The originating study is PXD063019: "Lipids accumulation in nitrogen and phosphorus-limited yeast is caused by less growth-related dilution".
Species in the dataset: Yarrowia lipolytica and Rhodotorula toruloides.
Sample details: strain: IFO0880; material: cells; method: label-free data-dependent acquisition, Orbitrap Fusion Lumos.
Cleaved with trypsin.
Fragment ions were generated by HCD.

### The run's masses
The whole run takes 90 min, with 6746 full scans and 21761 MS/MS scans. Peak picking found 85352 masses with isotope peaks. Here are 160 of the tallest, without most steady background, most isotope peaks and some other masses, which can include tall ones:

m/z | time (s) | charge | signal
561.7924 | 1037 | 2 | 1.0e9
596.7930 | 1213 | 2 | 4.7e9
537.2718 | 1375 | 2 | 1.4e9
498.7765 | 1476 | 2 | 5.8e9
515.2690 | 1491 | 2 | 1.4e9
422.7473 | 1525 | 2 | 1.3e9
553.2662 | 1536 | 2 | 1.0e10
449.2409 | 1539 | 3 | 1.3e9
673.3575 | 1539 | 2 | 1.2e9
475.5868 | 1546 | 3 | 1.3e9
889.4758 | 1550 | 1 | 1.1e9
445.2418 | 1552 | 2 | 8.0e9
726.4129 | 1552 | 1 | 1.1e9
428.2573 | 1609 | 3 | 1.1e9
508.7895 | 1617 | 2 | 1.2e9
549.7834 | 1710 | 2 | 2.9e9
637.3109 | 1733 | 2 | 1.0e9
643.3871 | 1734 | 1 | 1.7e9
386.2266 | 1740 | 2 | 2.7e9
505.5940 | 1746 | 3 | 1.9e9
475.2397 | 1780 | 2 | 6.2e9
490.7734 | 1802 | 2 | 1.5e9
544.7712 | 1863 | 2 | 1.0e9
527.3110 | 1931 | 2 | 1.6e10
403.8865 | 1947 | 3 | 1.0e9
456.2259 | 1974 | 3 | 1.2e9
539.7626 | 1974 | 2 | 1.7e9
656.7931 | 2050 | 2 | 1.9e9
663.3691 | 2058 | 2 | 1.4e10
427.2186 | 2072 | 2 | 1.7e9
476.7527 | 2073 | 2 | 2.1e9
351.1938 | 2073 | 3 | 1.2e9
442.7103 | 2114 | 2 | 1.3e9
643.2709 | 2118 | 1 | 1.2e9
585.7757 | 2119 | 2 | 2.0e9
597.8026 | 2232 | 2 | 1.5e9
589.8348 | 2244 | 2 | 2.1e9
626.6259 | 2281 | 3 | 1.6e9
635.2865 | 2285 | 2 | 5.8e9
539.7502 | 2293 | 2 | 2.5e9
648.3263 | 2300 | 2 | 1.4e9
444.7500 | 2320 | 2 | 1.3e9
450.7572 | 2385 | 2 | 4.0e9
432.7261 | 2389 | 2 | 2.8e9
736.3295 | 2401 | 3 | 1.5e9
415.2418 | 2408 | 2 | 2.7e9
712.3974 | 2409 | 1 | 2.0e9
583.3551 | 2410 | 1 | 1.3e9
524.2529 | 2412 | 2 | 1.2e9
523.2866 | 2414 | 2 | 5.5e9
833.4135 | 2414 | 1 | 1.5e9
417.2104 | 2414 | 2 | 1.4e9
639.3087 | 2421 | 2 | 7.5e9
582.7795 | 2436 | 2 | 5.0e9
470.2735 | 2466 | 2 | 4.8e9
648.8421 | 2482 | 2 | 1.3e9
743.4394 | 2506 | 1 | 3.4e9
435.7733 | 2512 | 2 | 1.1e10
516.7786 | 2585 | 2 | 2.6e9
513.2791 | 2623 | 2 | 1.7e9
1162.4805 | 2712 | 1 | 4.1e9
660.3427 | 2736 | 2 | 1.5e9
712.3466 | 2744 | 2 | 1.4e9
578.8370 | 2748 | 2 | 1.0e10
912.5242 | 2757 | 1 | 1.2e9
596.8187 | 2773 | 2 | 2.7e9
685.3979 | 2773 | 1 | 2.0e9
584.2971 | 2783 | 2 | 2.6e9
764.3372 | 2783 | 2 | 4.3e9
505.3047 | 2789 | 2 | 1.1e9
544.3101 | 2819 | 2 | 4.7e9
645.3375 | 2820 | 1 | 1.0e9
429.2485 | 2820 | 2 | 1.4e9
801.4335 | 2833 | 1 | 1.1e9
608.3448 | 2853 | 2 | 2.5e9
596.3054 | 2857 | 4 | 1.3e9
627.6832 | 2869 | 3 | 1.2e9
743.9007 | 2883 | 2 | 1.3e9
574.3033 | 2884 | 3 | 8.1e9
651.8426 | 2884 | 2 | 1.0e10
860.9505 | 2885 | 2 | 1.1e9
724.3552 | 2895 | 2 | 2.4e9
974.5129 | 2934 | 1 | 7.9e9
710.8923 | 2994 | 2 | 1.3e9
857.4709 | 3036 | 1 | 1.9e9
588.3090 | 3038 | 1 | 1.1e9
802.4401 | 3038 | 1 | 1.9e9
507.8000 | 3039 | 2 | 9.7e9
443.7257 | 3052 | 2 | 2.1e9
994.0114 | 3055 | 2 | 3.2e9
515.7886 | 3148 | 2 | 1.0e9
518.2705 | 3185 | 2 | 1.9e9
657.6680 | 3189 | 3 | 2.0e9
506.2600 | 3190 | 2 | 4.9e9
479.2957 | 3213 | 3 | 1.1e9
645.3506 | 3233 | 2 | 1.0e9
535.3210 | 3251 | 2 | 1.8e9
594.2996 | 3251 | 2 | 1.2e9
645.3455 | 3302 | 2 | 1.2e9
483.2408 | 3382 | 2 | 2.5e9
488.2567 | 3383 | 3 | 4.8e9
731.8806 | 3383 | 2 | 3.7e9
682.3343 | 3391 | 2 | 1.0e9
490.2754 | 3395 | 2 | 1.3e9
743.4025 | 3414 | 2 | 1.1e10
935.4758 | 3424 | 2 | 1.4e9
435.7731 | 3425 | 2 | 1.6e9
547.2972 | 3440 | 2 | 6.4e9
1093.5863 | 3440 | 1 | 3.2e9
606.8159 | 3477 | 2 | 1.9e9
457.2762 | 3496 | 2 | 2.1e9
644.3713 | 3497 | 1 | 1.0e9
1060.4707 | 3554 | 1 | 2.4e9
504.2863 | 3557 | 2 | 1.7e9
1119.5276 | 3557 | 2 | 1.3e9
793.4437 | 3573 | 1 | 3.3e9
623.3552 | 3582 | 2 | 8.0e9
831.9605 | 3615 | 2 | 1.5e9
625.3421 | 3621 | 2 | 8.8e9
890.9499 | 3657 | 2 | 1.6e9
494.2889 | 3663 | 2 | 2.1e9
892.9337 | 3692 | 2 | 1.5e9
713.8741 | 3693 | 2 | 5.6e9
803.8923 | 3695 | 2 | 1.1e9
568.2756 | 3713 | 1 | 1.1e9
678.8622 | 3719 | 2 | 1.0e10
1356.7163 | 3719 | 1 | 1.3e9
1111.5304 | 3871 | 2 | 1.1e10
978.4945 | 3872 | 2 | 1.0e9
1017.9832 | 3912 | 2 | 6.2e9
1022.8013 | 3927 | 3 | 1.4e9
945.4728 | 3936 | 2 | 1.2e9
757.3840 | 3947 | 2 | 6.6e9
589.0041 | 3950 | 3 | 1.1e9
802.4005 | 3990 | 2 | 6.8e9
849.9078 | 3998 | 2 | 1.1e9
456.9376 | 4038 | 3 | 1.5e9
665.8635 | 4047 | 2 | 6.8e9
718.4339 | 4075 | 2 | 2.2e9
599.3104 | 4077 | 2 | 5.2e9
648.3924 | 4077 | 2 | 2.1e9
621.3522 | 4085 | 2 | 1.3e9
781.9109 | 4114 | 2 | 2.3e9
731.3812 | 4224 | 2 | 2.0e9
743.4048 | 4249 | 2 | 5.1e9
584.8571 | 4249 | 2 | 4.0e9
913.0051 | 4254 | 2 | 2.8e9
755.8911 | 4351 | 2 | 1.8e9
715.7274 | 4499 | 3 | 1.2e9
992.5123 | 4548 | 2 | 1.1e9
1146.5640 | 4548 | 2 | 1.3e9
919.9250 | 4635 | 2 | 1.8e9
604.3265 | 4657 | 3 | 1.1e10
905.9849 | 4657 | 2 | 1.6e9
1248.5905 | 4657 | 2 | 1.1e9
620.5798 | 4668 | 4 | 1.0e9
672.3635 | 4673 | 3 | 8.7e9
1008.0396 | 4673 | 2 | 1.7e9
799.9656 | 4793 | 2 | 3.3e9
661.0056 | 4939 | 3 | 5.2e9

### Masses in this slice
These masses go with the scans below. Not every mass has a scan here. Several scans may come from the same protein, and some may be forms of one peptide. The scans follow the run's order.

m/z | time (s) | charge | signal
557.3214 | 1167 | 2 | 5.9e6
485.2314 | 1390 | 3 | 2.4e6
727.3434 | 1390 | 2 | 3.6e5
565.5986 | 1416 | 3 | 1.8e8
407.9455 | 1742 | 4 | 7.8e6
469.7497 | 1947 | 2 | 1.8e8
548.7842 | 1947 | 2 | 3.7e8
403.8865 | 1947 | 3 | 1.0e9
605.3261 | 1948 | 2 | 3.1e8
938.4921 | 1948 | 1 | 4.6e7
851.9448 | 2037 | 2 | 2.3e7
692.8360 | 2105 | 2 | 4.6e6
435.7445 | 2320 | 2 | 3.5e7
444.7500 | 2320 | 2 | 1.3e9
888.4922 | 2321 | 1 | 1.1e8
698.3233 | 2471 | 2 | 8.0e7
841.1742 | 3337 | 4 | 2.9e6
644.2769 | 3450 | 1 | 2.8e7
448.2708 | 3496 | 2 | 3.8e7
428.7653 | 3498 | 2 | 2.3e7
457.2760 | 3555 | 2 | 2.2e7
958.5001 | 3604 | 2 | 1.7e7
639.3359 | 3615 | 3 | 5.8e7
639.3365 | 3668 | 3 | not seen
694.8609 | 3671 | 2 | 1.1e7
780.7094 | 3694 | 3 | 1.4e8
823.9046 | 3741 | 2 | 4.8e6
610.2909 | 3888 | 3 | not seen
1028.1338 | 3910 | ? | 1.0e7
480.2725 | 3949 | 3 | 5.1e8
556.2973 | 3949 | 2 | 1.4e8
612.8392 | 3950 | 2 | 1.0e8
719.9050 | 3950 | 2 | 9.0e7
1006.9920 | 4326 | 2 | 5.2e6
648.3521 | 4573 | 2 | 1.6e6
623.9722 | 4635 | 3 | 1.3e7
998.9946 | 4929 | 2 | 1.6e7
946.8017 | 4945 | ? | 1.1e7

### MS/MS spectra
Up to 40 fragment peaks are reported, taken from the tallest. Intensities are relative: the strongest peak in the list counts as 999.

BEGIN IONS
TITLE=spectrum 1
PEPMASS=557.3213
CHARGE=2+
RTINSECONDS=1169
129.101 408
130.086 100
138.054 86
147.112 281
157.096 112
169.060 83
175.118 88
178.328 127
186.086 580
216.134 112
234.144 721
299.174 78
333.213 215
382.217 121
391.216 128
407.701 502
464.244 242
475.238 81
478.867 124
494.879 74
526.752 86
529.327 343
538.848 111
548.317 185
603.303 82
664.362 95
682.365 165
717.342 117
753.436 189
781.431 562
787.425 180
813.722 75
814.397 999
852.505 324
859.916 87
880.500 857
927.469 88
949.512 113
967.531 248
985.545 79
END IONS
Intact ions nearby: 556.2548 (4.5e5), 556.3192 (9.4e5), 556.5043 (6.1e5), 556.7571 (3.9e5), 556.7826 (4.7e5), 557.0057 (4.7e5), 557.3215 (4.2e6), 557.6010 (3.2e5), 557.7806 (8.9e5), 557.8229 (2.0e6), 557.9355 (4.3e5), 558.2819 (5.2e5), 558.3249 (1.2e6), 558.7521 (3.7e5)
Likeliest peptide: unidentified

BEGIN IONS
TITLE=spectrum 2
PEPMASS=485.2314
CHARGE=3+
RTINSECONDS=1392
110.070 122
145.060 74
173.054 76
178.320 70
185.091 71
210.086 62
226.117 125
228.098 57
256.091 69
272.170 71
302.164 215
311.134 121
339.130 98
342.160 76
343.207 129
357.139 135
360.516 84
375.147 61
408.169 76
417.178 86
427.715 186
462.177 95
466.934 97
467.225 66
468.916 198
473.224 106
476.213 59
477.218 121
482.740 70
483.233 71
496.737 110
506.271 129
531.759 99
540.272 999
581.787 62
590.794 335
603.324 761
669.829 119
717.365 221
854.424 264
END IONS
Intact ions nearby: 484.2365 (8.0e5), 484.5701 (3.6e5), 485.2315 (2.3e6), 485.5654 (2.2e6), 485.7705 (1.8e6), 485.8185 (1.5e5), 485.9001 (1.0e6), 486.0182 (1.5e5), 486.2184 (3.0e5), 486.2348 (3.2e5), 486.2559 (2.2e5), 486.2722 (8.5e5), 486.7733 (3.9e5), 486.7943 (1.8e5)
Likeliest peptide: N[Deamidated]GTTPQHNPYAPR
Posterior probability: 0.99
Explained peaks: 110.070 Imm-H | 145.060 a2 | 173.054 b2 | 226.117 internal PQ | 256.091 b3-H2O | 272.170 y2 | 302.164 y5++ | 343.207 y3 | 357.139 b4-H2O | 375.147 b4 | 417.178 b8-H2O++ | 427.715 y7++ | 477.218 internal PQHN | 483.233 y8-NH3++ | 506.271 y4 | 531.759 y9-NH3++ | 540.272 y9++ | 581.787 y10-H2O++ | 590.794 y10++ | 603.324 y5 | 669.829 y12++ | 717.365 y6 | 854.424 y7

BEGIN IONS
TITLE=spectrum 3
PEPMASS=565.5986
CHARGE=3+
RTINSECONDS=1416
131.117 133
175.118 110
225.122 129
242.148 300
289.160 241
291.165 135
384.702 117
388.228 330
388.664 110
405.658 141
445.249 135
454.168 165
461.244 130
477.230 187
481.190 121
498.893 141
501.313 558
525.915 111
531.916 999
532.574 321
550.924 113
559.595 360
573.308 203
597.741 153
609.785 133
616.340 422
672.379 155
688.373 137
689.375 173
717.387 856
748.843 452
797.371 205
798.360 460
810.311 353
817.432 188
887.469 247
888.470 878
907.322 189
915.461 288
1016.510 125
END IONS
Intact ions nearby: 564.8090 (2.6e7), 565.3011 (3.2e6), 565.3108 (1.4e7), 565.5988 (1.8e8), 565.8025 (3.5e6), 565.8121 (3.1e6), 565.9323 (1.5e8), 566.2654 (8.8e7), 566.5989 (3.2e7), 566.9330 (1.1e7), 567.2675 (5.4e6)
Likeliest peptide: unidentified

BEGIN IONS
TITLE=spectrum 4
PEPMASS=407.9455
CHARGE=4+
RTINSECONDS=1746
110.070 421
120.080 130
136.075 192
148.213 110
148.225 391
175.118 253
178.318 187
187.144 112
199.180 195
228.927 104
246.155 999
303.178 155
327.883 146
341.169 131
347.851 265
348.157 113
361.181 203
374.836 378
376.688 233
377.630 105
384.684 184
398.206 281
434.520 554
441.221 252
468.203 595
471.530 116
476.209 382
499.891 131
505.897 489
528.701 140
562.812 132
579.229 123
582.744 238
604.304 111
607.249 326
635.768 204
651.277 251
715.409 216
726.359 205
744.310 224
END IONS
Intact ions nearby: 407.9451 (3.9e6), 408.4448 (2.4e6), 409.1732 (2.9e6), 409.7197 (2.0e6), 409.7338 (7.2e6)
Likeliest peptide: ILTHIRC[Trioxidation]HMDDAR
Posterior probability: 0.85
Other possibilities: something unlisted (prob. 0.15)
Explained peaks: 110.070 Imm-H | 175.118 y1 | 199.180 a2 | 246.155 y2 | 361.181 y3 | 434.520 y10+++ | 468.203 y11+++ | 476.209 y4 | 505.897 y12+++ | 582.744 y9++ | 607.249 y5 | 651.277 y10++ | 744.310 y6

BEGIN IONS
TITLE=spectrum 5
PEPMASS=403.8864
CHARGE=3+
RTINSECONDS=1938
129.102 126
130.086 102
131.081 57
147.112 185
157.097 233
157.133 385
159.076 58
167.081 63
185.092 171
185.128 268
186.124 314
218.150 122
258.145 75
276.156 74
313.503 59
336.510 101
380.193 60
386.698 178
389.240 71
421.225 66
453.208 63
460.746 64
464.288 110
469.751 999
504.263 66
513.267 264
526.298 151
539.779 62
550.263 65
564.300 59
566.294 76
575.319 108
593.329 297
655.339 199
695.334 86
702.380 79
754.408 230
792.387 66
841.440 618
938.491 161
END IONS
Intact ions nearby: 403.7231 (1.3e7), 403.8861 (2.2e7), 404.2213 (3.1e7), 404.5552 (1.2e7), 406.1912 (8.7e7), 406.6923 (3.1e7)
Likeliest peptide: LASPSVEHLEK
Posterior probability: 0.99
Explained peaks: 129.102 y1-H2O | 130.086 y1-NH3 | 131.081 internal AS-CO | 147.112 y1 | 157.097 internal SP-CO | 157.133 a2 | 159.076 internal AS | 167.081 internal SP-H2O | 185.092 internal SP | 185.128 b2 | 258.145 y2-H2O | 276.156 y2 | 313.503 y8+++ | 380.193 internal EHL | 389.240 y3 | 421.225 y7++ | 453.208 internal SVEH | 460.746 y8-H2O++ | 469.751 y8++ | 504.263 y9-H2O++ | 513.267 y9++ | 526.298 y4 | 539.779 y10-H2O++ | 550.263 internal PSVEH | 655.339 y5 | 754.408 y6 | 841.440 y7 | 938.491 y8

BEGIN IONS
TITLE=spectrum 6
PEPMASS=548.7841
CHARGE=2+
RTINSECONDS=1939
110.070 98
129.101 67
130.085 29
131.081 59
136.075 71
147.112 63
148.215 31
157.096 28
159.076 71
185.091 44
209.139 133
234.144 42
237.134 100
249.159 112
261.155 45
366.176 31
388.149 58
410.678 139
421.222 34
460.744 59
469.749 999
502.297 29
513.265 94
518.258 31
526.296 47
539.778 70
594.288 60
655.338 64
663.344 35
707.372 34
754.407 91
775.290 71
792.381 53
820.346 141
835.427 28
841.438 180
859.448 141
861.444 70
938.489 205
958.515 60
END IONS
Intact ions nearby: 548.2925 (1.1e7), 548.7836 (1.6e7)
Compared with scan 5, this peptide measures about 113.08 Da lighter. The two peak together, so the shorter may have broken off the longer in the ion source. Shared peaks include scan 5's y4, y5, y6, y7, y7++, y8, y8++ and y9++.
Likeliest peptide: ASPSVEHLEK
Posterior probability: 0.99
Explained peaks: 110.070 Imm-H | 129.101 y1-H2O | 130.085 y1-NH3 | 131.081 a2 | 147.112 y1 | 157.096 internal SP-CO | 159.076 b2 | 185.091 internal SP | 366.176 internal VEH | 421.222 y7++ | 460.744 y8-H2O++ | 469.749 y8++ | 513.265 y9++ | 526.296 y4 | 539.778 precursor-H2O++ | 655.338 y5 | 663.344 internal PSVEHL | 754.407 y6 | 841.438 y7 | 938.489 y8

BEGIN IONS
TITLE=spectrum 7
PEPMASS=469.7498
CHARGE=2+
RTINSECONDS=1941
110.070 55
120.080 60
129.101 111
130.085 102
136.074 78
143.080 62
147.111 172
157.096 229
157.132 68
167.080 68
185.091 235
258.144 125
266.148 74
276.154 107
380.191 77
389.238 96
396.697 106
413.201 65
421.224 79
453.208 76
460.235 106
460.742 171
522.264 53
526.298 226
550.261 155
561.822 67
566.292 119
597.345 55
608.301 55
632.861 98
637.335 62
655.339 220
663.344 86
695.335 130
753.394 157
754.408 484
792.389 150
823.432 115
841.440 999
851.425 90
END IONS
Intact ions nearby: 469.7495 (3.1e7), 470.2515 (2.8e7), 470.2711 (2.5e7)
Relative to scan 6, this peptide measures about 158.07 Da lighter. The two peak together, so the shorter may have broken off the longer in the ion source. The peaks in common include scan 6's y1, y4, y5, y6, y7 and y7++.
Likeliest peptide: PSVEHLEK
Posterior probability: 0.99
Explained peaks: 110.070 Imm-H | 129.101 y1-H2O | 130.085 y1-NH3 | 147.111 y1 | 157.096 a2 | 167.080 b2-H2O | 185.091 b2 | 258.144 y2-H2O | 266.148 b3-H2O | 276.154 y2 | 380.191 internal EHL | 389.238 y3 | 396.697 b7++ | 413.201 b4 | 421.224 y7++ | 453.208 internal SVEH | 460.742 precursor-H2O++ | 522.264 a5 | 526.298 y4 | 550.261 b5 | 637.335 y5-H2O | 655.339 y5 | 663.344 b6 | 754.408 y6 | 792.389 b7 | 823.432 y7-H2O | 841.440 y7

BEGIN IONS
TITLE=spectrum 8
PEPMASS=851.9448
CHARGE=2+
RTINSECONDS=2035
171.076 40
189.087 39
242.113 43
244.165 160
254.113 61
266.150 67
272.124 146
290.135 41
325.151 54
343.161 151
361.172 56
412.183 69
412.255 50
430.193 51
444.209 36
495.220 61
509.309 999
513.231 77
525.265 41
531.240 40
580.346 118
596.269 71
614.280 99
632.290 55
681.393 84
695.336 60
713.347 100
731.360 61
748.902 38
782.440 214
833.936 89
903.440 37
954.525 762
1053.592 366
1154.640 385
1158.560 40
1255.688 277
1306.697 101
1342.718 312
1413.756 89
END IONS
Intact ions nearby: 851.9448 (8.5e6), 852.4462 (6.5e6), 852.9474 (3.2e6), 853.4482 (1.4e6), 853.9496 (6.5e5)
Likeliest peptide: TSTASTTVTATTAPPAPK
Posterior probability: 0.99
Explained peaks: 171.076 b2-H2O | 189.087 b2 | 244.165 y2 | 266.150 internal APP | 272.124 b3-H2O | 290.135 b3 | 343.161 b4-H2O | 361.172 b4 | 412.255 y4 | 430.193 b5-H2O | 509.309 y5 | 531.240 b6-H2O | 580.346 y6 | 632.290 b7-H2O | 681.393 y7 | 731.360 b8-H2O | 748.902 y16-H2O++ | 782.440 y8 | 903.440 b10-H2O | 954.525 y10 | 1053.592 y11 | 1154.640 y12 | 1255.688 y13 | 1342.718 y14 | 1413.756 y15

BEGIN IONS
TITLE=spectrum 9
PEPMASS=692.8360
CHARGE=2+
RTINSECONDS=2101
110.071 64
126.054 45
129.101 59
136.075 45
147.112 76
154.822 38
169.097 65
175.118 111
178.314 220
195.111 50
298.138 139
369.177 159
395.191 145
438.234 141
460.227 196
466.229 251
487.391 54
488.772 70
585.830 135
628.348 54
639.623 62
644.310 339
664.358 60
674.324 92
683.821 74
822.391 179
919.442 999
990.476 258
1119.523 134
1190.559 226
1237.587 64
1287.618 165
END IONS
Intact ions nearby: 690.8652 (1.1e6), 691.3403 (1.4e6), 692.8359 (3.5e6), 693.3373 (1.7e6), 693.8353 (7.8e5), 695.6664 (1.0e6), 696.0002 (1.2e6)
Likeliest peptide: PPAEAPPAYGMQR
Posterior probability: 0.99
Explained peaks: 136.075 Imm-Y | 169.097 internal PA | 175.118 y1 | 195.111 b2 | 298.138 internal PAE | 369.177 internal PAEA | 395.191 b4 | 438.234 a5 | 460.227 y8++ | 466.229 b5 | 644.310 y12++ | 822.391 y7 | 919.442 y8 | 990.476 y9 | 1119.523 y10 | 1190.559 y11 | 1287.618 y12

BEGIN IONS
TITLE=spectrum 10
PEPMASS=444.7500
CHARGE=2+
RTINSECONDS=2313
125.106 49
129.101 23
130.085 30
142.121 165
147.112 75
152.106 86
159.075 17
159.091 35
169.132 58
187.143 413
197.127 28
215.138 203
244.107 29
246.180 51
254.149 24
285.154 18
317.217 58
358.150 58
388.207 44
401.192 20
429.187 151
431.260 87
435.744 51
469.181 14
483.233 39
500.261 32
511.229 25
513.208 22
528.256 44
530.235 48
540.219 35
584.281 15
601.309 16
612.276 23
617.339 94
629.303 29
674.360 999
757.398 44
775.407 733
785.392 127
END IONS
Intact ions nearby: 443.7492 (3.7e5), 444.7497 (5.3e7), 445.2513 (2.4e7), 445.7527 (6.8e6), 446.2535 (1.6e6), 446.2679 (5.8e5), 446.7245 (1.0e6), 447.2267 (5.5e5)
Likeliest peptide: LTGWNAVK
Posterior probability: 0.99
Explained peaks: 129.101 y1-H2O | 130.085 y1-NH3 | 147.112 y1 | 159.075 internal TG | 159.091 Imm-W | 187.143 a2 | 197.127 b2-H2O | 215.138 b2 | 244.107 internal GW | 246.180 y2 | 254.149 b3-H2O | 285.154 internal NAV | 317.217 y3 | 358.150 internal GWN | 388.207 y7++ | 429.187 internal GWNA | 431.260 y4 | 435.744 precursor-H2O++ | 617.339 y5 | 674.360 y6 | 757.398 y7-H2O | 775.407 y7

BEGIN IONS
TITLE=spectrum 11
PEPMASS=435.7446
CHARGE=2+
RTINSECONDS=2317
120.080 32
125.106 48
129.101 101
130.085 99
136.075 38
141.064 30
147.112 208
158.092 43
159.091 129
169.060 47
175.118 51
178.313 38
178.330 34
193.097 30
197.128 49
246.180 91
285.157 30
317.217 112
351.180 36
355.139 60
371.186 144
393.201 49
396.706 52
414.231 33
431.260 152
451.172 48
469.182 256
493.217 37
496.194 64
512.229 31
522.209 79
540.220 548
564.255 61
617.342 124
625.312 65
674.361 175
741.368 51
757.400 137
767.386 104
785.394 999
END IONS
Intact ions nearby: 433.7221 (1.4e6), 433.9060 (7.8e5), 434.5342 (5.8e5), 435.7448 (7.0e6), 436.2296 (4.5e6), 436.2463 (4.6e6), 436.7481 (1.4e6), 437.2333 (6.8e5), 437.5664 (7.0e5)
Against scan 10, the neutral mass is about 18.01 Da lighter. Recurring here: scan 10's y1, y2, y3, y4, y5 and y6. Moved by the same mass: that scan's b2 to 197.128, y7 to 757.400.
Likeliest peptide: LT[Dehydrated]GWNAVK
Posterior probability: 0.90
Explained peaks: 129.101 y1-H2O | 130.085 y1-NH3 | 147.112 y1 | 159.091 Imm-W | 197.128 b2 | 246.180 y2 | 285.157 internal NAV | 317.217 y3 | 414.231 y4-NH3 | 431.260 y4 | 617.342 y5 | 625.312 b6 | 674.361 y6 | 757.400 y7

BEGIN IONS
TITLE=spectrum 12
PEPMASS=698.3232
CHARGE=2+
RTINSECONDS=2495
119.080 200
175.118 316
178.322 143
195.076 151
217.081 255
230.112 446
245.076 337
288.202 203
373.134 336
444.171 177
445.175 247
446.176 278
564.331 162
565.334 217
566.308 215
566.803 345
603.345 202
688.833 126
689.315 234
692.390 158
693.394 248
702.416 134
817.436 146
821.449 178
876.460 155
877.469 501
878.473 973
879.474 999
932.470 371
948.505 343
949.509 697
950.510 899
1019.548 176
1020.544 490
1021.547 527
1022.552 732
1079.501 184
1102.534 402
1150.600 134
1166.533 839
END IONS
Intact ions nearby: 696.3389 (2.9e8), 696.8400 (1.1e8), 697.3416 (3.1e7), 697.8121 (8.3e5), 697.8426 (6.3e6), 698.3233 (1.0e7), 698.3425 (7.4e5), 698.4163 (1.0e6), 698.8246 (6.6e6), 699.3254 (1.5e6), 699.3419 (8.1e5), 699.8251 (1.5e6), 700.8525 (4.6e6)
Likeliest peptide: TQSM[Oxidation]DDVDTVLR
Posterior probability: 0.99
Explained peaks: 175.118 y1 | 230.112 b2 | 288.202 y2 | 446.176 b4-H2O | 603.345 y5 | 689.315 precursor-H2O++ | 702.416 y6 | 817.436 y7 | 932.470 y8 | 1079.501 y9 | 1102.534 y10-CH4SO | 1166.533 y10

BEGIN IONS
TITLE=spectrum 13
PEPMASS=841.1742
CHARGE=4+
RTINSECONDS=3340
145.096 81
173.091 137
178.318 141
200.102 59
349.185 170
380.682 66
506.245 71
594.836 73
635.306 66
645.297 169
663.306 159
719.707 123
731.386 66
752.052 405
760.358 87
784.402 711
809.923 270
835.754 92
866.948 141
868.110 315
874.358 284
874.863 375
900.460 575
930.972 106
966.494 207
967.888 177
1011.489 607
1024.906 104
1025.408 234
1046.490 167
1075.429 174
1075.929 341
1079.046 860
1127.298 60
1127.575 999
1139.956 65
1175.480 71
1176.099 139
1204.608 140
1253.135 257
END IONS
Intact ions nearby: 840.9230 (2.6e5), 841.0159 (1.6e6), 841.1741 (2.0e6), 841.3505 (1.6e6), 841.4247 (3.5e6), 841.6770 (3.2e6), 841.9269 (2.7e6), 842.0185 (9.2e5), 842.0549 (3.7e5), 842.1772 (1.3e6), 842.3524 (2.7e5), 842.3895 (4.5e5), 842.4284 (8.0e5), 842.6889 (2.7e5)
Likeliest peptide: LGSGGGYAPPPGPPPQAQNPFADQVEHAPPVRR
Posterior probability: 0.90
Explained peaks: 200.102 internal QA | 349.185 internal PPPG | 594.836 y10++ | 645.297 b8-H2O | 663.306 b8 | 752.052 y20+++ | 760.358 b9 | 784.402 y21+++ | 809.923 y14++ | 835.754 y23+++ | 866.948 y15++ | 868.110 y24+++ | 900.460 y25+++ | 930.972 y16++ | 966.494 y17++ | 1011.489 b12 | 1079.046 y19++ | 1127.575 y20++ | 1176.099 y21++ | 1204.608 y22++ | 1253.135 y23++

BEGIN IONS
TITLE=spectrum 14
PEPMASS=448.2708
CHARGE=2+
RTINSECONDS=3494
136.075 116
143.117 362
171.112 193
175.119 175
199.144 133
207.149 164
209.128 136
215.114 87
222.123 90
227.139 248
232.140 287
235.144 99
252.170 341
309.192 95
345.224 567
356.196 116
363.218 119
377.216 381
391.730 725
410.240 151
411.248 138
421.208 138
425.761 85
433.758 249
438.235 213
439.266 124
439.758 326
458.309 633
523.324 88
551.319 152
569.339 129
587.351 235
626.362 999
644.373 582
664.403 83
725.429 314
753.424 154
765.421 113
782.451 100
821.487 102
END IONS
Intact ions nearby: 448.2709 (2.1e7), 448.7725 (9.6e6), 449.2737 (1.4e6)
Likeliest peptide: no peptide assigned

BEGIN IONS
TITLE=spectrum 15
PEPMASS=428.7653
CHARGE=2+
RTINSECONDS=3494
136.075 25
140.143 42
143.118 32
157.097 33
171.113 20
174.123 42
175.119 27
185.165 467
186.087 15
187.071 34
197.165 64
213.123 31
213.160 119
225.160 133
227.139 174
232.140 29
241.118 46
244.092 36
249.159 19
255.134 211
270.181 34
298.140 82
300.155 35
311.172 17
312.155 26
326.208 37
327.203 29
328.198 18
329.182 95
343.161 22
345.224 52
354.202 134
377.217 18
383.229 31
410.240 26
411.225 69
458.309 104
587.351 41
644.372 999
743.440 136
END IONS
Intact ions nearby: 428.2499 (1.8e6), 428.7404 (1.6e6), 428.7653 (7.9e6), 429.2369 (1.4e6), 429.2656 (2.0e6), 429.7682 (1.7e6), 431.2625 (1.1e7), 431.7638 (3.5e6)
Likeliest peptide: LVGEIIGR
Posterior probability: 0.99
Explained peaks: 143.118 internal IG-CO | 157.097 internal VG | 171.113 internal IG | 175.119 y1 | 185.165 a2 | 187.071 internal GE | 213.160 b2 | 232.140 y2 | 270.181 b3 | 300.155 internal GEI | 328.198 y3-NH3 | 345.224 y3 | 458.309 y4 | 587.351 y5 | 644.372 y6 | 743.440 y7

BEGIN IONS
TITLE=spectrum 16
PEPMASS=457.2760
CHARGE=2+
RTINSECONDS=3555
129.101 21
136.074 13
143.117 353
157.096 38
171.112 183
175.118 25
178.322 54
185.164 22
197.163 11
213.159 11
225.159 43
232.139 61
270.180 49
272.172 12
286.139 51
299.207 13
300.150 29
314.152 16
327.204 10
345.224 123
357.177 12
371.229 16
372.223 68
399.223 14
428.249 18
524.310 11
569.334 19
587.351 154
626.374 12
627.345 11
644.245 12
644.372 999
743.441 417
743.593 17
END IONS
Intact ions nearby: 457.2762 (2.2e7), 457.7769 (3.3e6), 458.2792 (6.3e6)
Against scan 15, this peptide measures about 57.02 Da heavier. Shared peaks include that scan's y1, y2, y3, y5, y6 and y7. Moved by the same mass: that scan's b2 to 270.180 (b3 here), b3 to 327.204 (b4 here).
Likeliest peptide: GLVGEIIGR
Posterior probability: 0.99
Explained peaks: 129.101 internal VG-CO | 143.117 a2 | 157.096 internal VG | 171.112 b2 | 175.118 y1 | 185.164 internal LV-CO | 213.159 internal LV | 232.139 y2 | 270.180 b3 | 286.139 internal VGE | 299.207 a4 | 327.204 b4 | 345.224 y3 | 372.223 y7++ | 399.223 internal LVGE | 569.334 b6 | 587.351 y5 | 626.374 y6-H2O | 627.345 y6-NH3 | 644.372 y6 | 743.441 y7

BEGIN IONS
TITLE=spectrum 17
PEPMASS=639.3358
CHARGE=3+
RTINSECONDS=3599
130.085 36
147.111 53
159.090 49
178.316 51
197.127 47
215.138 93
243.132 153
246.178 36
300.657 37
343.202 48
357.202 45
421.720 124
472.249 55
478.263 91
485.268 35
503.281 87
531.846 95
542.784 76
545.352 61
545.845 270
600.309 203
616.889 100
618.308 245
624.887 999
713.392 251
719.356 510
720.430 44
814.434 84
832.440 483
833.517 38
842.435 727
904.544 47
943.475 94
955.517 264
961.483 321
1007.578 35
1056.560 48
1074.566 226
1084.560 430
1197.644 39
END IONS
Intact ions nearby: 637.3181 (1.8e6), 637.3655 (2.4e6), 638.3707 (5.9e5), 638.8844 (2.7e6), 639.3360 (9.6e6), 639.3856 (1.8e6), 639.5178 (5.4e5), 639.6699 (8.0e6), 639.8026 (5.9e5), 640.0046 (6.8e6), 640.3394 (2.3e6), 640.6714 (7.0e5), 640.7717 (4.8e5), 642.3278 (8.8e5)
Likeliest peptide: SRVEQLELELTDEQVK
Posterior probability: 0.99
Explained peaks: 130.085 y1-NH3 | 147.111 y1 | 197.127 internal LT-H2O | 215.138 internal LT | 243.132 internal LE | 246.178 y2 | 300.657 b5++ | 357.202 b6++ | 421.720 b7++ | 472.249 b4 | 478.263 b8++ | 485.268 y4-H2O | 503.281 y4 | 542.784 b9++ | 600.309 b5 | 618.308 y5 | 713.392 b6 | 719.356 y6 | 814.434 y7-H2O | 832.440 y7 | 842.435 b7 | 943.475 y8-H2O | 955.517 b8 | 961.483 y8 | 1056.560 y9-H2O | 1074.566 y9 | 1084.560 b9 | 1197.644 b10

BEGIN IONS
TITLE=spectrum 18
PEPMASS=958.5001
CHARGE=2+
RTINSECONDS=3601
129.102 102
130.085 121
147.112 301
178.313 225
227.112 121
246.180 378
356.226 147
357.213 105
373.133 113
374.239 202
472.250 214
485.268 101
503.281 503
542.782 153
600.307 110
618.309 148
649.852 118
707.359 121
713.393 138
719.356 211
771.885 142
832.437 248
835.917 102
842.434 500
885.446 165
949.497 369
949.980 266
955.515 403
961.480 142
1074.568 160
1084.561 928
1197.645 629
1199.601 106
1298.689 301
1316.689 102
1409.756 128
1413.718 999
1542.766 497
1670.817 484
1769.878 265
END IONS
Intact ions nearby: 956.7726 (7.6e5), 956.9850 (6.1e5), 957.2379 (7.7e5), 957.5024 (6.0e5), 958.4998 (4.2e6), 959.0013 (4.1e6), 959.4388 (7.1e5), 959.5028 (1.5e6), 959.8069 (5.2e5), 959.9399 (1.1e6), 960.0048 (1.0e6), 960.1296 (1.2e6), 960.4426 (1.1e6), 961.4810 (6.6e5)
The same neutral mass as scan 17, at another charge and at about the same time. The peaks in common include scan 17's y1, y2, y4, y5, y6, y7, y8 and y9.
Likeliest peptide: SRVEQLELELTDEQVK
Posterior probability: 0.99
Explained peaks: 129.102 y1-H2O | 130.085 y1-NH3 | 147.112 y1 | 227.112 b2-NH3 | 246.180 y2 | 356.226 y3-H2O | 357.213 y3-NH3 | 373.133 internal DEQ | 374.239 y3 | 472.250 b4 | 485.268 y4-H2O | 503.281 y4 | 542.782 b9++ | 600.307 b5 | 618.309 y5 | 649.852 b11++ | 707.359 b12++ | 713.393 b6 | 719.356 y6 | 771.885 b13++ | 832.437 y7 | 835.917 b14++ | 842.434 b7 | 885.446 b15++ | 949.497 precursor-H2O++ | 949.980 precursor-NH3++ | 955.515 b8 | 961.480 y8 | 1074.568 y9 | 1084.561 b9 | 1197.645 b10 | 1298.689 b11 | 1316.689 y11 | 1413.718 b12 | 1542.766 b13 | 1670.817 b14 | 1769.878 b15

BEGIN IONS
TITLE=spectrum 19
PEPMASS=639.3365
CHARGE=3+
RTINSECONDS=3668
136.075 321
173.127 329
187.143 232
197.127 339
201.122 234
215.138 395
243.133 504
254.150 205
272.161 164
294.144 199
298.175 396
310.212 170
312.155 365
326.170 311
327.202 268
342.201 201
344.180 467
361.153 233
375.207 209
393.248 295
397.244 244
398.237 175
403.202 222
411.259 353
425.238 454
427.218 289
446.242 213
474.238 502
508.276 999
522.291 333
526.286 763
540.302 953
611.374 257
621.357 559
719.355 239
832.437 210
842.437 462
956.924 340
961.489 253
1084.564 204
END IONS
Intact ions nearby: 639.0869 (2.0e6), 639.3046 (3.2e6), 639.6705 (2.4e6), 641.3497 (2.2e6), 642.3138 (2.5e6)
The same neutral mass as scan 18, at another charge. Shared peaks include scan 18's b7, b9, y6, y7 and y8.
Likeliest peptide: SRVEQLELELTDEQVK
Posterior probability: 0.90
Explained peaks: 719.355 y6 | 832.437 y7 | 842.437 b7 | 961.489 y8 | 1084.564 b9

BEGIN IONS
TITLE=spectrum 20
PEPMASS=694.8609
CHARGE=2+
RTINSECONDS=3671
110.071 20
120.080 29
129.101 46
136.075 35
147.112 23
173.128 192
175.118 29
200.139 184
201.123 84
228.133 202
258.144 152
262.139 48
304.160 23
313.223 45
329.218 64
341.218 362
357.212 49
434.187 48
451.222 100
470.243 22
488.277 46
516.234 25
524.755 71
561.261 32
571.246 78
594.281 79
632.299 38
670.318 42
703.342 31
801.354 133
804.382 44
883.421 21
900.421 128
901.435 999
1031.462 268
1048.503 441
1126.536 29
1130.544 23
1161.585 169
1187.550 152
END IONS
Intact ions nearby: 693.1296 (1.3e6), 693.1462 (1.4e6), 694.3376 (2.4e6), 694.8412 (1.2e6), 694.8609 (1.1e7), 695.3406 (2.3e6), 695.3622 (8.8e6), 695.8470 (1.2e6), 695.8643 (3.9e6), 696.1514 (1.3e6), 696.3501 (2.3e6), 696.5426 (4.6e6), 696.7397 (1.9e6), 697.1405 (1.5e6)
Likeliest peptide: NLLFPTAAGAEER
Posterior probability: 0.99
Explained peaks: 120.080 Imm-F | 175.118 y1 | 200.139 a2 | 228.133 b2 | 304.160 y2 | 313.223 a3 | 341.218 b3 | 451.222 y9++ | 524.755 y10++ | 561.261 y5 | 632.299 y6 | 703.342 y7 | 804.382 y8 | 883.421 y9-H2O | 901.435 y9 | 1048.503 y10 | 1161.585 y11

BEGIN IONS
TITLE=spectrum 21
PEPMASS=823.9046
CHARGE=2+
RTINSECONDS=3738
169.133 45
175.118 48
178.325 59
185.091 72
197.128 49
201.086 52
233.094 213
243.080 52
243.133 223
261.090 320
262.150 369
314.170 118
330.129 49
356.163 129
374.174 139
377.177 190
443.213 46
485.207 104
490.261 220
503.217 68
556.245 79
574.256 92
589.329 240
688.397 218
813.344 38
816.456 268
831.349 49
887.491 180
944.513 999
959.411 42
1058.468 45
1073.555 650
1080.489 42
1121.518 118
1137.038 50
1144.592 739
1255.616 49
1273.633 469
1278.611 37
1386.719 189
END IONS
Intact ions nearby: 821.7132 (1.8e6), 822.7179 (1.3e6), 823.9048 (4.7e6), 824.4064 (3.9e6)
Likeliest peptide: EMLEAEGAQVVLDSR
Posterior probability: 0.99
Explained peaks: 175.118 y1 | 201.086 internal EA | 233.094 a2 | 243.080 b2-H2O | 243.133 internal LE | 261.090 b2 | 262.150 y2 | 314.170 internal LEA | 330.129 internal EAE | 356.163 b3-H2O | 374.174 b3 | 377.177 y3 | 443.213 internal LEAE | 485.207 b4-H2O | 490.261 y4 | 503.217 b4 | 556.245 b5-H2O | 574.256 b5 | 589.329 y5 | 688.397 y6 | 813.344 b8-H2O | 816.456 y7 | 831.349 b8 | 887.491 y8 | 944.513 y9 | 959.411 b9 | 1073.555 y10 | 1144.592 y11 | 1255.616 y12-H2O | 1273.633 y12 | 1386.719 y13

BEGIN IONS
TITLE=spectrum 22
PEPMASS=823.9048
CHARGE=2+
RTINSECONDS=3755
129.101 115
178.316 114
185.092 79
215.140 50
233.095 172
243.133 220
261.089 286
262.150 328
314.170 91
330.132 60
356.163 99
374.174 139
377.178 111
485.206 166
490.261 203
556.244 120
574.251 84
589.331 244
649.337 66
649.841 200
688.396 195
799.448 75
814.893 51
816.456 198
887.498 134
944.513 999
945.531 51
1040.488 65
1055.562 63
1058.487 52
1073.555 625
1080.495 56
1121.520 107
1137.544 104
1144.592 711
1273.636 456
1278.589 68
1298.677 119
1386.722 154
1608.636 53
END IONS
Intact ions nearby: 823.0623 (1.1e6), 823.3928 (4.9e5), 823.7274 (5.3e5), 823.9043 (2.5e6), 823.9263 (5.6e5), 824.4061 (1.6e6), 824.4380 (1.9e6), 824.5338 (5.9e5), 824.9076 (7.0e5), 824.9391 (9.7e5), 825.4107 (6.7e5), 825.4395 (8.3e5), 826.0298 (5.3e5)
The same precursor as scan 21 and at about the same time. The peaks in common include that scan's y6, y7, y8, y9, y10, y11, y12 and y13.
Likeliest peptide: EMLEAEGAQVVLDSR
Posterior probability: 0.99
Explained peaks: 215.140 internal LE-CO | 233.095 a2 | 243.133 internal LE | 261.089 b2 | 262.150 y2 | 314.170 internal LEA | 356.163 b3-H2O | 374.174 b3 | 377.178 y3 | 485.206 b4-H2O | 490.261 y4 | 556.244 b5-H2O | 574.251 b5 | 589.331 y5 | 688.396 y6 | 814.893 precursor-H2O++ | 816.456 y7 | 887.498 y8 | 944.513 y9 | 1058.487 b10 | 1073.555 y10 | 1144.592 y11 | 1273.636 y12 | 1386.722 y13

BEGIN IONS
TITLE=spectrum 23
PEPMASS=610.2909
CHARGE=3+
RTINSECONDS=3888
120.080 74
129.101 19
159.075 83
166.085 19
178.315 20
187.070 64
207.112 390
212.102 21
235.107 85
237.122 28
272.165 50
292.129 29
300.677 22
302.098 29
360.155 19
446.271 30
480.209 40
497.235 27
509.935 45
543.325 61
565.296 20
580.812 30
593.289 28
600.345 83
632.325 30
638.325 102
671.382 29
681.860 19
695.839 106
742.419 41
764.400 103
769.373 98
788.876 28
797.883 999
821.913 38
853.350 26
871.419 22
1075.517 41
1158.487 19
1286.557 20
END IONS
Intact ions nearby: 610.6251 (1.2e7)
Likeliest peptide: SFGFDDRFDAAGPSALR
Posterior probability: 0.99
Explained peaks: 120.080 Imm-F | 159.075 internal SA | 187.070 internal DA | 207.112 a2 | 235.107 b2 | 272.165 y5++ | 292.129 b3 | 300.677 y6++ | 446.271 y4 | 543.325 y5 | 580.812 y11++ | 600.345 y6 | 638.325 y12++ | 671.382 y7 | 695.839 y13++ | 742.419 y8 | 769.373 y14++ | 788.876 y15-H2O++ | 797.883 y15++ | 871.419 y16++ | 1158.487 b10

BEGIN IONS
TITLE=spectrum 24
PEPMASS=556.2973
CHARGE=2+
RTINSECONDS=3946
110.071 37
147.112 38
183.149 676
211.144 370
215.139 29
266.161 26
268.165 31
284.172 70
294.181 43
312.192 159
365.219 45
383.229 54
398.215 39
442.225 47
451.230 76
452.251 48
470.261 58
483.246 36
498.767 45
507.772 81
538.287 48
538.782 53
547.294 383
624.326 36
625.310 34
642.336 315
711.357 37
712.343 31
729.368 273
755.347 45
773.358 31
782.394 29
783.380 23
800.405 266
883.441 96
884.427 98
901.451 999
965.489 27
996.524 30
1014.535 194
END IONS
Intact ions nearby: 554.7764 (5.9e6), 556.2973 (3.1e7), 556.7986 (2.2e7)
Likeliest peptide: PLTASPFNHK
Posterior probability: 0.99
Explained peaks: 110.071 Imm-H | 147.112 y1 | 183.149 a2 | 211.144 b2 | 215.139 internal LT | 266.161 y2-H2O | 284.172 y2 | 294.181 b3-H2O | 312.192 b3 | 365.219 b4-H2O | 383.229 b4 | 398.215 y3 | 442.225 y8-H2O++ | 451.230 y8++ | 452.251 b5-H2O | 470.261 b5 | 483.246 b9++ | 498.767 y9-H2O++ | 507.772 y9++ | 547.294 precursor-H2O++ | 625.310 y5-NH3 | 642.336 y5 | 711.357 y6-H2O | 712.343 y6-NH3 | 729.368 y6 | 782.394 y7-H2O | 783.380 y7-NH3 | 800.405 y7 | 883.441 y8-H2O | 884.427 y8-NH3 | 901.451 y8 | 965.489 b9 | 996.524 y9-H2O | 1014.535 y9

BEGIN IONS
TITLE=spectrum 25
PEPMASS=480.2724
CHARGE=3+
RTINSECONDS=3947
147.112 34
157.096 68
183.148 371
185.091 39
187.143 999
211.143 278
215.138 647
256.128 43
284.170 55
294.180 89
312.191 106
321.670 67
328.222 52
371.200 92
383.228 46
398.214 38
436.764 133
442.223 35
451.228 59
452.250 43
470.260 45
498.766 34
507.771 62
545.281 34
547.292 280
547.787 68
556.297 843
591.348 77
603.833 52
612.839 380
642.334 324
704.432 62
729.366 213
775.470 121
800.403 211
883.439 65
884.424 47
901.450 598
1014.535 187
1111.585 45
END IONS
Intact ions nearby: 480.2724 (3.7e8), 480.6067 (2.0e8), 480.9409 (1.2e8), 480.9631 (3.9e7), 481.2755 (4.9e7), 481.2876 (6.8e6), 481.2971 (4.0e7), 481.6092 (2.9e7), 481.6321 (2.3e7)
Relative to scan 24, the neutral mass is about 327.22 Da heavier. The two peak together, so the shorter may have broken off the longer in the ion source. Recurring here: scan 24's y3, y5, y6, y7, y8, y8++, y9 and y9++.
Likeliest peptide: TLIPLTASPFNHK
Posterior probability: 0.99
Explained peaks: 147.112 y1 | 157.096 internal SP-CO | 183.148 internal IP-CO | 185.091 internal SP | 187.143 a2 | 211.143 internal IP | 215.138 b2 | 256.128 internal ASP | 284.170 y2 | 294.180 internal PLT-H2O | 312.191 internal PLT | 321.670 y5++ | 328.222 b3 | 371.200 y10+++ | 383.228 internal PLTA | 398.214 y3 | 442.223 y8-H2O++ | 451.228 y8++ | 470.260 internal PLTAS | 498.766 y9-H2O++ | 507.771 y9++ | 545.281 y4 | 547.292 y10-H2O++ | 547.787 y10-NH3++ | 556.297 y10++ | 603.833 y11-H2O++ | 612.839 y11++ | 642.334 y5 | 729.366 y6 | 800.403 y7 | 883.439 y8-H2O | 884.424 y8-NH3 | 901.450 y8 | 1014.535 y9 | 1111.585 y10

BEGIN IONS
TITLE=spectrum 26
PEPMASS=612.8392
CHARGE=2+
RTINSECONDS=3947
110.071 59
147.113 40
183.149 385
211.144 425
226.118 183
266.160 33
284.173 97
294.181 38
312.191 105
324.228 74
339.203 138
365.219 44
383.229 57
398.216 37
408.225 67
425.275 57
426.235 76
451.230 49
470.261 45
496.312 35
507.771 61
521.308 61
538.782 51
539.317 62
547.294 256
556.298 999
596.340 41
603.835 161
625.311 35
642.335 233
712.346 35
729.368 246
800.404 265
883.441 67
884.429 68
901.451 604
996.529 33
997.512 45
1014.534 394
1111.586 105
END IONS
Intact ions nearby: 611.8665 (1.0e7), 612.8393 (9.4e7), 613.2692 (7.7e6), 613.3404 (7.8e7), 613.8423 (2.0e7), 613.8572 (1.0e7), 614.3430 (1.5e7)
Relative to scan 24, this peptide measures about 113.08 Da heavier. The two peak together, so the shorter may have broken off the longer in the ion source. Shared peaks include that scan's y3, y5, y6, y7, y8, y8++, y9 and y9++. Moved by the same mass: scan 24's b2 to 324.228 (b3 here), b3 to 425.275 (b4 here), b4 to 496.312 (b5 here).
Likeliest peptide: IPLTASPFNHK
Posterior probability: 0.99
Explained peaks: 110.071 Imm-H | 147.113 y1 | 183.149 a2 | 211.144 b2 | 266.160 y2-H2O | 284.173 y2 | 294.181 internal PLT-H2O | 312.191 internal PLT | 324.228 b3 | 383.229 internal PLTA | 398.216 y3 | 425.275 b4 | 451.230 y8++ | 470.261 internal PLTAS | 496.312 b5 | 507.771 y9++ | 547.294 y10-H2O++ | 556.298 y10++ | 603.835 precursor-H2O++ | 625.311 y5-NH3 | 642.335 y5 | 712.346 y6-NH3 | 729.368 y6 | 800.404 y7 | 883.441 y8-H2O | 884.429 y8-NH3 | 901.451 y8 | 996.529 y9-H2O | 997.512 y9-NH3 | 1014.534 y9 | 1111.586 y10

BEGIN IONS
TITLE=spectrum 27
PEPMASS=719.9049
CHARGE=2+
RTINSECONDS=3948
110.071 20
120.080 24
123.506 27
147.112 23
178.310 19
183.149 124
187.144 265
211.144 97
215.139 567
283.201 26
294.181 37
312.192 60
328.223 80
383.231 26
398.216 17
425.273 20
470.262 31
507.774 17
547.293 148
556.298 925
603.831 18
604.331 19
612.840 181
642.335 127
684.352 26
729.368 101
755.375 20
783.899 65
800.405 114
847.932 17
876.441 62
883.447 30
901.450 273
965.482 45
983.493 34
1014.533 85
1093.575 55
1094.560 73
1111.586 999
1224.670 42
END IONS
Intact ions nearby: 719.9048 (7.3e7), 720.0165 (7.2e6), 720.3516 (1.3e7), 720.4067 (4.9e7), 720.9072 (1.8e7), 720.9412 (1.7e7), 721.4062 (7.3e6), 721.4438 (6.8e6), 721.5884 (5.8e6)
The same neutral mass as scan 25, at another charge and at about the same time. Recurring here: scan 25's y6, y7, y8, y9, y9++, y10, y10++ and y11++.
Likeliest peptide: TLIPLTASPFNHK
Posterior probability: 0.99
Explained peaks: 110.071 Imm-H | 120.080 Imm-F | 147.112 y1 | 183.149 internal IP-CO | 187.144 a2 | 211.144 internal IP | 215.139 b2 | 294.181 internal PLT-H2O | 312.192 internal PLT | 328.223 b3 | 383.231 internal PLTA | 398.216 y3 | 425.273 b4 | 470.262 internal PLTAS | 507.774 y9++ | 547.293 y10-H2O++ | 556.298 y10++ | 603.831 y11-H2O++ | 604.331 y11-NH3++ | 612.840 y11++ | 642.335 y5 | 729.368 y6 | 800.405 y7 | 883.447 y8-H2O | 901.450 y8 | 1014.533 y9 | 1093.575 y10-H2O | 1094.560 y10-NH3 | 1111.586 y10 | 1224.670 y11

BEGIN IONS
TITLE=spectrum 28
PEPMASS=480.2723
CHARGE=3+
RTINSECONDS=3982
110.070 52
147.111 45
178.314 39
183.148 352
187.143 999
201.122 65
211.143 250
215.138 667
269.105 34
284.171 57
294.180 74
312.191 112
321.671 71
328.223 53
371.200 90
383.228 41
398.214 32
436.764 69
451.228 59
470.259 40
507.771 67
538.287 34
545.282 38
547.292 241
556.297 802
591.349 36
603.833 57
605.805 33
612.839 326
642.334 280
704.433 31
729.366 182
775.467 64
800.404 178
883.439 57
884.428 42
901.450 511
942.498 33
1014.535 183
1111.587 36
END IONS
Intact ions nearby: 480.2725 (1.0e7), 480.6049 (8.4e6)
Same neutral mass as scan 27, at another charge. The peaks in common include scan 27's y6, y7, y8, y9, y9++, y10, y10++ and y11++.
Likeliest peptide: TLIPLTASPFNHK
Posterior probability: 0.99
Explained peaks: 110.070 Imm-H | 147.111 y1 | 183.148 internal IP-CO | 187.143 a2 | 211.143 internal IP | 215.138 b2 | 284.171 y2 | 294.180 internal PLT-H2O | 312.191 internal PLT | 321.671 y5++ | 328.223 b3 | 371.200 y10+++ | 383.228 internal PLTA | 398.214 y3 | 451.228 y8++ | 470.259 internal PLTAS | 507.771 y9++ | 545.282 y4 | 547.292 y10-H2O++ | 556.297 y10++ | 603.833 y11-H2O++ | 612.839 y11++ | 642.334 y5 | 729.366 y6 | 800.404 y7 | 883.439 y8-H2O | 884.428 y8-NH3 | 901.450 y8 | 1014.535 y9 | 1111.587 y10

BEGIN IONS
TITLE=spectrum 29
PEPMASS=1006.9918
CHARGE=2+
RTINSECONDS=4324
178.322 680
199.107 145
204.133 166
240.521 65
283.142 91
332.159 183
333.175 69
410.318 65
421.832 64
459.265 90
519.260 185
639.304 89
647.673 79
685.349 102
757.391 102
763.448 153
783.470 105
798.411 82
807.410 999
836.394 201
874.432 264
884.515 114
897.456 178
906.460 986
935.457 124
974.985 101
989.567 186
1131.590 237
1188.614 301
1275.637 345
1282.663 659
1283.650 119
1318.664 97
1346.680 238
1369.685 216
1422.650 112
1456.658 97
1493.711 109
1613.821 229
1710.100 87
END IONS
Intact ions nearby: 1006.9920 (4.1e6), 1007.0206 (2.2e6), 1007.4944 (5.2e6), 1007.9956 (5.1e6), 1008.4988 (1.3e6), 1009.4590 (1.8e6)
Likeliest peptide: GLVSYM[Oxidation]ASGPVVAM[Oxidation]VWEGK
Posterior probability: 0.99
Explained peaks: 204.133 y2 | 333.175 y3 | 519.260 y4 | 836.394 y7 | 935.457 y8 | 1131.590 y10 | 1188.614 y11 | 1275.637 y12 | 1346.680 y13 | 1493.711 y14
Probable second peptide in the scan: SIPTPFSPADDTPAVQGLAK, charge 2, m/z 1006.52; its peaks: 783.470 y8 | 884.515 y9 | 1282.663 y13 | 1369.685 y14 | 1613.821 y16

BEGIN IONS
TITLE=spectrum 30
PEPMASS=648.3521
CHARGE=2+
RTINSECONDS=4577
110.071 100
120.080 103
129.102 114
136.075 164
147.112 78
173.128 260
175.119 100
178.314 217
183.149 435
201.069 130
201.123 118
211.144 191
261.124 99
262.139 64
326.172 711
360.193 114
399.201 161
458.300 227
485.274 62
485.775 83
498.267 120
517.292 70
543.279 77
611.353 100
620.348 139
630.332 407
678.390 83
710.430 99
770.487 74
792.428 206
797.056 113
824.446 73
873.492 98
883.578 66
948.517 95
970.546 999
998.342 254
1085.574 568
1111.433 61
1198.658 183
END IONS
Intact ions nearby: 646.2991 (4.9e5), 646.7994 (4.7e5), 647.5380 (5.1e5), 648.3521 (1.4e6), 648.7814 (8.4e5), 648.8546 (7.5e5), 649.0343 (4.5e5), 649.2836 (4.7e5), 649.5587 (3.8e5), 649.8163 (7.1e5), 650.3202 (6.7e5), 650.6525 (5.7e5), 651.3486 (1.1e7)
Likeliest peptide: PLDPYVIVHDK
Posterior probability: 0.99
Explained peaks: 110.071 Imm-H | 129.102 y1-H2O | 136.075 Imm-Y | 147.112 y1 | 183.149 a2 | 211.144 b2 | 261.124 internal PY | 262.139 y2 | 326.172 b3 | 360.193 internal PYV | 399.201 y3 | 485.775 y8++ | 498.267 y4 | 543.279 y9++ | 611.353 y5 | 710.430 y6 | 873.492 y7 | 970.546 y8 | 1085.574 y9 | 1198.658 y10

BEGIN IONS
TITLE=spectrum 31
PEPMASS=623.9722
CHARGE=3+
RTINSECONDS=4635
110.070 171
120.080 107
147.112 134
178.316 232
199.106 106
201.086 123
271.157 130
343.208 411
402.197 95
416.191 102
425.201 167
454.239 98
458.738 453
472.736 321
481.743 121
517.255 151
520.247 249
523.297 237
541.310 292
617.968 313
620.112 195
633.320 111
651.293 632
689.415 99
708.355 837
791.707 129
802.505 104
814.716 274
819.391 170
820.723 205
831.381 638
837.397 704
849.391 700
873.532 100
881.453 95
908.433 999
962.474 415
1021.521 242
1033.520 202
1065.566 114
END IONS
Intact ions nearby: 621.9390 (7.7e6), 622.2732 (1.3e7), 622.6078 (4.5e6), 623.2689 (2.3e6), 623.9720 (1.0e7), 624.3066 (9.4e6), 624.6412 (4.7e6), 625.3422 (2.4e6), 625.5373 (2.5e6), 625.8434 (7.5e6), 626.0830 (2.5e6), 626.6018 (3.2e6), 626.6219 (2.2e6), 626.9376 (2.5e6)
Likeliest peptide: SRFEMPTLAEGFDELK
Posterior probability: 0.90
Explained peaks: 120.080 Imm-F | 147.112 y1 | 199.106 internal PT | 201.086 internal AE | 416.191 b7-H2O++ | 425.201 b7++ | 472.736 b8-H2O++ | 481.743 b8++ | 517.255 b9++ | 520.247 b4 | 617.968 precursor-H2O+++ | 633.320 y5-H2O | 651.293 b5 | 708.355 y6 | 819.391 y7-H2O | 831.381 b7-H2O | 837.397 y7 | 849.391 b7 | 908.433 y8 | 962.474 b8 | 1021.521 y9 | 1033.520 b9

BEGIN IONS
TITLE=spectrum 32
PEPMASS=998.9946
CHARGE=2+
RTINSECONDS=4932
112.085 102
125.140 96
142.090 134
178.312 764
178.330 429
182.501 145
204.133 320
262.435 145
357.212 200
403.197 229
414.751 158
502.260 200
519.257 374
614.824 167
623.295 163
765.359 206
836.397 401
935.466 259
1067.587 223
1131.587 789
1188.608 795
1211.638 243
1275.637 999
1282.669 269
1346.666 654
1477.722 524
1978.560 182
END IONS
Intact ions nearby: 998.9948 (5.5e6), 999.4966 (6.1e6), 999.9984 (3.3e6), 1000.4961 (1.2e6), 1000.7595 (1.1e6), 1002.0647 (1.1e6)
Relative to scan 29, the neutral mass is about 15.99 Da lighter. The peaks in common include that scan's y2, y4, y7, y8, y10, y11, y12 and y13. Moved by the same mass: scan 29's y14 to 1477.722.
Likeliest peptide: GLVSYMASGPVVAM[Oxidation]VWEGK
Posterior probability: 0.99
Explained peaks: 204.133 y2 | 357.212 b4 | 502.260 b5-H2O | 519.257 y4 | 765.359 y6 | 836.397 y7 | 935.466 y8 | 1067.587 y10-CH4SO | 1131.587 y10 | 1188.608 y11 | 1211.638 y12-CH4SO | 1275.637 y12 | 1346.666 y13 | 1477.722 y14

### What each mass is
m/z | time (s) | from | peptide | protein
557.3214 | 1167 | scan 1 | unlabelled | -
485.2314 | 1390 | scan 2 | N[Deamidated]GTTPQHNPYAPR | homocitrate synthase (A0A2T0A909)
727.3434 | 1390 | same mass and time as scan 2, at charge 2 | N[Deamidated]GTTPQHNPYAPR | homocitrate synthase (A0A2T0A909)
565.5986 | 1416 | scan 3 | unlabelled | -
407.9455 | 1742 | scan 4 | ILTHIRC[Trioxidation]HMDDAR | homocitrate synthase (A0A2T0A909)
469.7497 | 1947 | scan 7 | PSVEHLEK | Nucleoside diphosphate kinase (A0A0K3CM94)
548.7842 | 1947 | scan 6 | ASPSVEHLEK | Nucleoside diphosphate kinase (A0A0K3CM94)
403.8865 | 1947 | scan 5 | LASPSVEHLEK | Nucleoside diphosphate kinase (A0A0K3CM94)
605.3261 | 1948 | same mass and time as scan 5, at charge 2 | LASPSVEHLEK | Nucleoside diphosphate kinase (A0A0K3CM94)
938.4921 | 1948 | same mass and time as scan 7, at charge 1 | PSVEHLEK | Nucleoside diphosphate kinase (A0A0K3CM94)
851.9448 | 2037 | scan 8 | TSTASTTVTATTAPPAPK | Polynucleotide kinase 3 phosphatase-domain containing protein (A0A2T0A4M1)
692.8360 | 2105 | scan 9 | PPAEAPPAYGMQR | Uncharacterized protein (A0A2T0A4U0)
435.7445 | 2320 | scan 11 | LT[Dehydrated]GWNAVK | homocitrate synthase (A0A2T0A909)
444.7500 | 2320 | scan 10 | LTGWNAVK | homocitrate synthase (A0A2T0A909)
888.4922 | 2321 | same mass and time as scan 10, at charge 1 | LTGWNAVK | homocitrate synthase (A0A2T0A909)
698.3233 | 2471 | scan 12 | TQSM[Oxidation]DDVDTVLR | homocitrate synthase (A0A2T0A909)
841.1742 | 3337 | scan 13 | LGSGGGYAPPPGPPPQAQNPFADQVEHAPPVRR | Uncharacterized protein (A0A2T0A4U0)
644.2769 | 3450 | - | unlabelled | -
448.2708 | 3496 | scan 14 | unlabelled | -
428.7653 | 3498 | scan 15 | LVGEIIGR | Nucleoside diphosphate kinase (A0A0K3CM94)
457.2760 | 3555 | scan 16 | GLVGEIIGR | Nucleoside diphosphate kinase (A0A0K3CM94)
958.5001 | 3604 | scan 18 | SRVEQLELELTDEQVK | homocitrate synthase (A0A2T0A909)
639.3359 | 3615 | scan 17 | SRVEQLELELTDEQVK | homocitrate synthase (A0A2T0A909)
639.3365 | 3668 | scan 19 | SRVEQLELELTDEQVK | homocitrate synthase (A0A2T0A909)
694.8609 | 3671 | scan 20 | NLLFPTAAGAEER | DNA replication licensing factor MCM5 (A0A2T0A1G8)
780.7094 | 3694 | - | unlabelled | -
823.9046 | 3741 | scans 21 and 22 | EMLEAEGAQVVLDSR | BY PROTMAP: gi|472587806|gb|EMS25302.1| Sit4-associated protein [Rhodosporidium toruloides NP11] gi|647398866|emb|CDR43112.1| RHTO0S07e08438g1_1 [Rhodosporidium toruloides] (A0A0K3CLF2)
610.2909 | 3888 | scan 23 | SFGFDDRFDAAGPSALR | BY PROTMAP: gi|472587806|gb|EMS25302.1| Sit4-associated protein [Rhodosporidium toruloides NP11] gi|647398866|emb|CDR43112.1| RHTO0S07e08438g1_1 [Rhodosporidium toruloides] (A0A0K3CLF2)
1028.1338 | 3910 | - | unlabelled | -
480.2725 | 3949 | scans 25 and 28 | TLIPLTASPFNHK | Uncharacterized protein (A0A2T0A635)
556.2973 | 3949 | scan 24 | PLTASPFNHK | Uncharacterized protein (A0A2T0A635)
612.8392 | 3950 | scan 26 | IPLTASPFNHK | Uncharacterized protein (A0A2T0A635)
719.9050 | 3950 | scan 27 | TLIPLTASPFNHK | Uncharacterized protein (A0A2T0A635)
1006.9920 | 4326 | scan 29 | GLVSYM[Oxidation]ASGPVVAM[Oxidation]VWEGK | Nucleoside diphosphate kinase (A0A0K3CM94)
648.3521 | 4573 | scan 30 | PLDPYVIVHDK | DNA replication licensing factor MCM5 (A0A2T0A1G8)
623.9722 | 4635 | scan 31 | SRFEMPTLAEGFDELK | Polynucleotide kinase 3 phosphatase-domain containing protein (A0A2T0A4M1)
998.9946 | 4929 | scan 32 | GLVSYMASGPVVAM[Oxidation]VWEGK | Nucleoside diphosphate kinase (A0A0K3CM94)
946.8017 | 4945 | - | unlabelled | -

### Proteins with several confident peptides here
- Scans 2, 4, 10, 11, 12, 17, 18 and 19: 5 peptides of homocitrate synthase (AAT19DRAFT_14856, A0A2T0A909). These scans cover residues 44-56, 132-144, 384-407 and 421-432 of its 479 residues.
- Scans 5, 6, 7, 15, 16, 29 and 32: 6 peptides of Nucleoside diphosphate kinase (FGENESH: predicted gene_7.522, A0A0K3CM94). These scans cover residues 16-24, 37-47 and 60-78 of its 149 residues.
- Scans 8 and 31: 2 peptides of Polynucleotide kinase 3 phosphatase-domain containing protein (AAT19DRAFT_15708, A0A2T0A4M1). These scans cover residues 39-56 and 445-460 of its 509 residues.
- Scans 9 and 13: 2 peptides of Uncharacterized protein (AAT19DRAFT_15778, A0A2T0A4U0). These scans cover residues 5-17 and 264-296 of its 331 residues.
- Scans 20 and 30: 2 peptides of DNA replication licensing factor MCM5 (AAT19DRAFT_9972, A0A2T0A1G8). These scans cover residues 112-124 and 219-229 of its 742 residues.
- Scans 21, 22 and 23: 2 peptides of BY PROTMAP: gi|472587806|gb|EMS25302.1| Sit4-associated protein [Rhodosporidium toruloides NP11] gi|647398866|emb|CDR43112.1| RHTO0S07e08438g1_1 [Rhodosporidium toruloides] (FGENESH: predicted gene_7.282, A0A0K3CLF2). These scans cover residues 492-506 and 1027-1043 of its 1282 residues.
- Scans 24, 25, 26, 27 and 28: 3 peptides of Uncharacterized protein (AAT19DRAFT_16216, A0A2T0A635). These scans cover residues 116-128 of its 212 residues.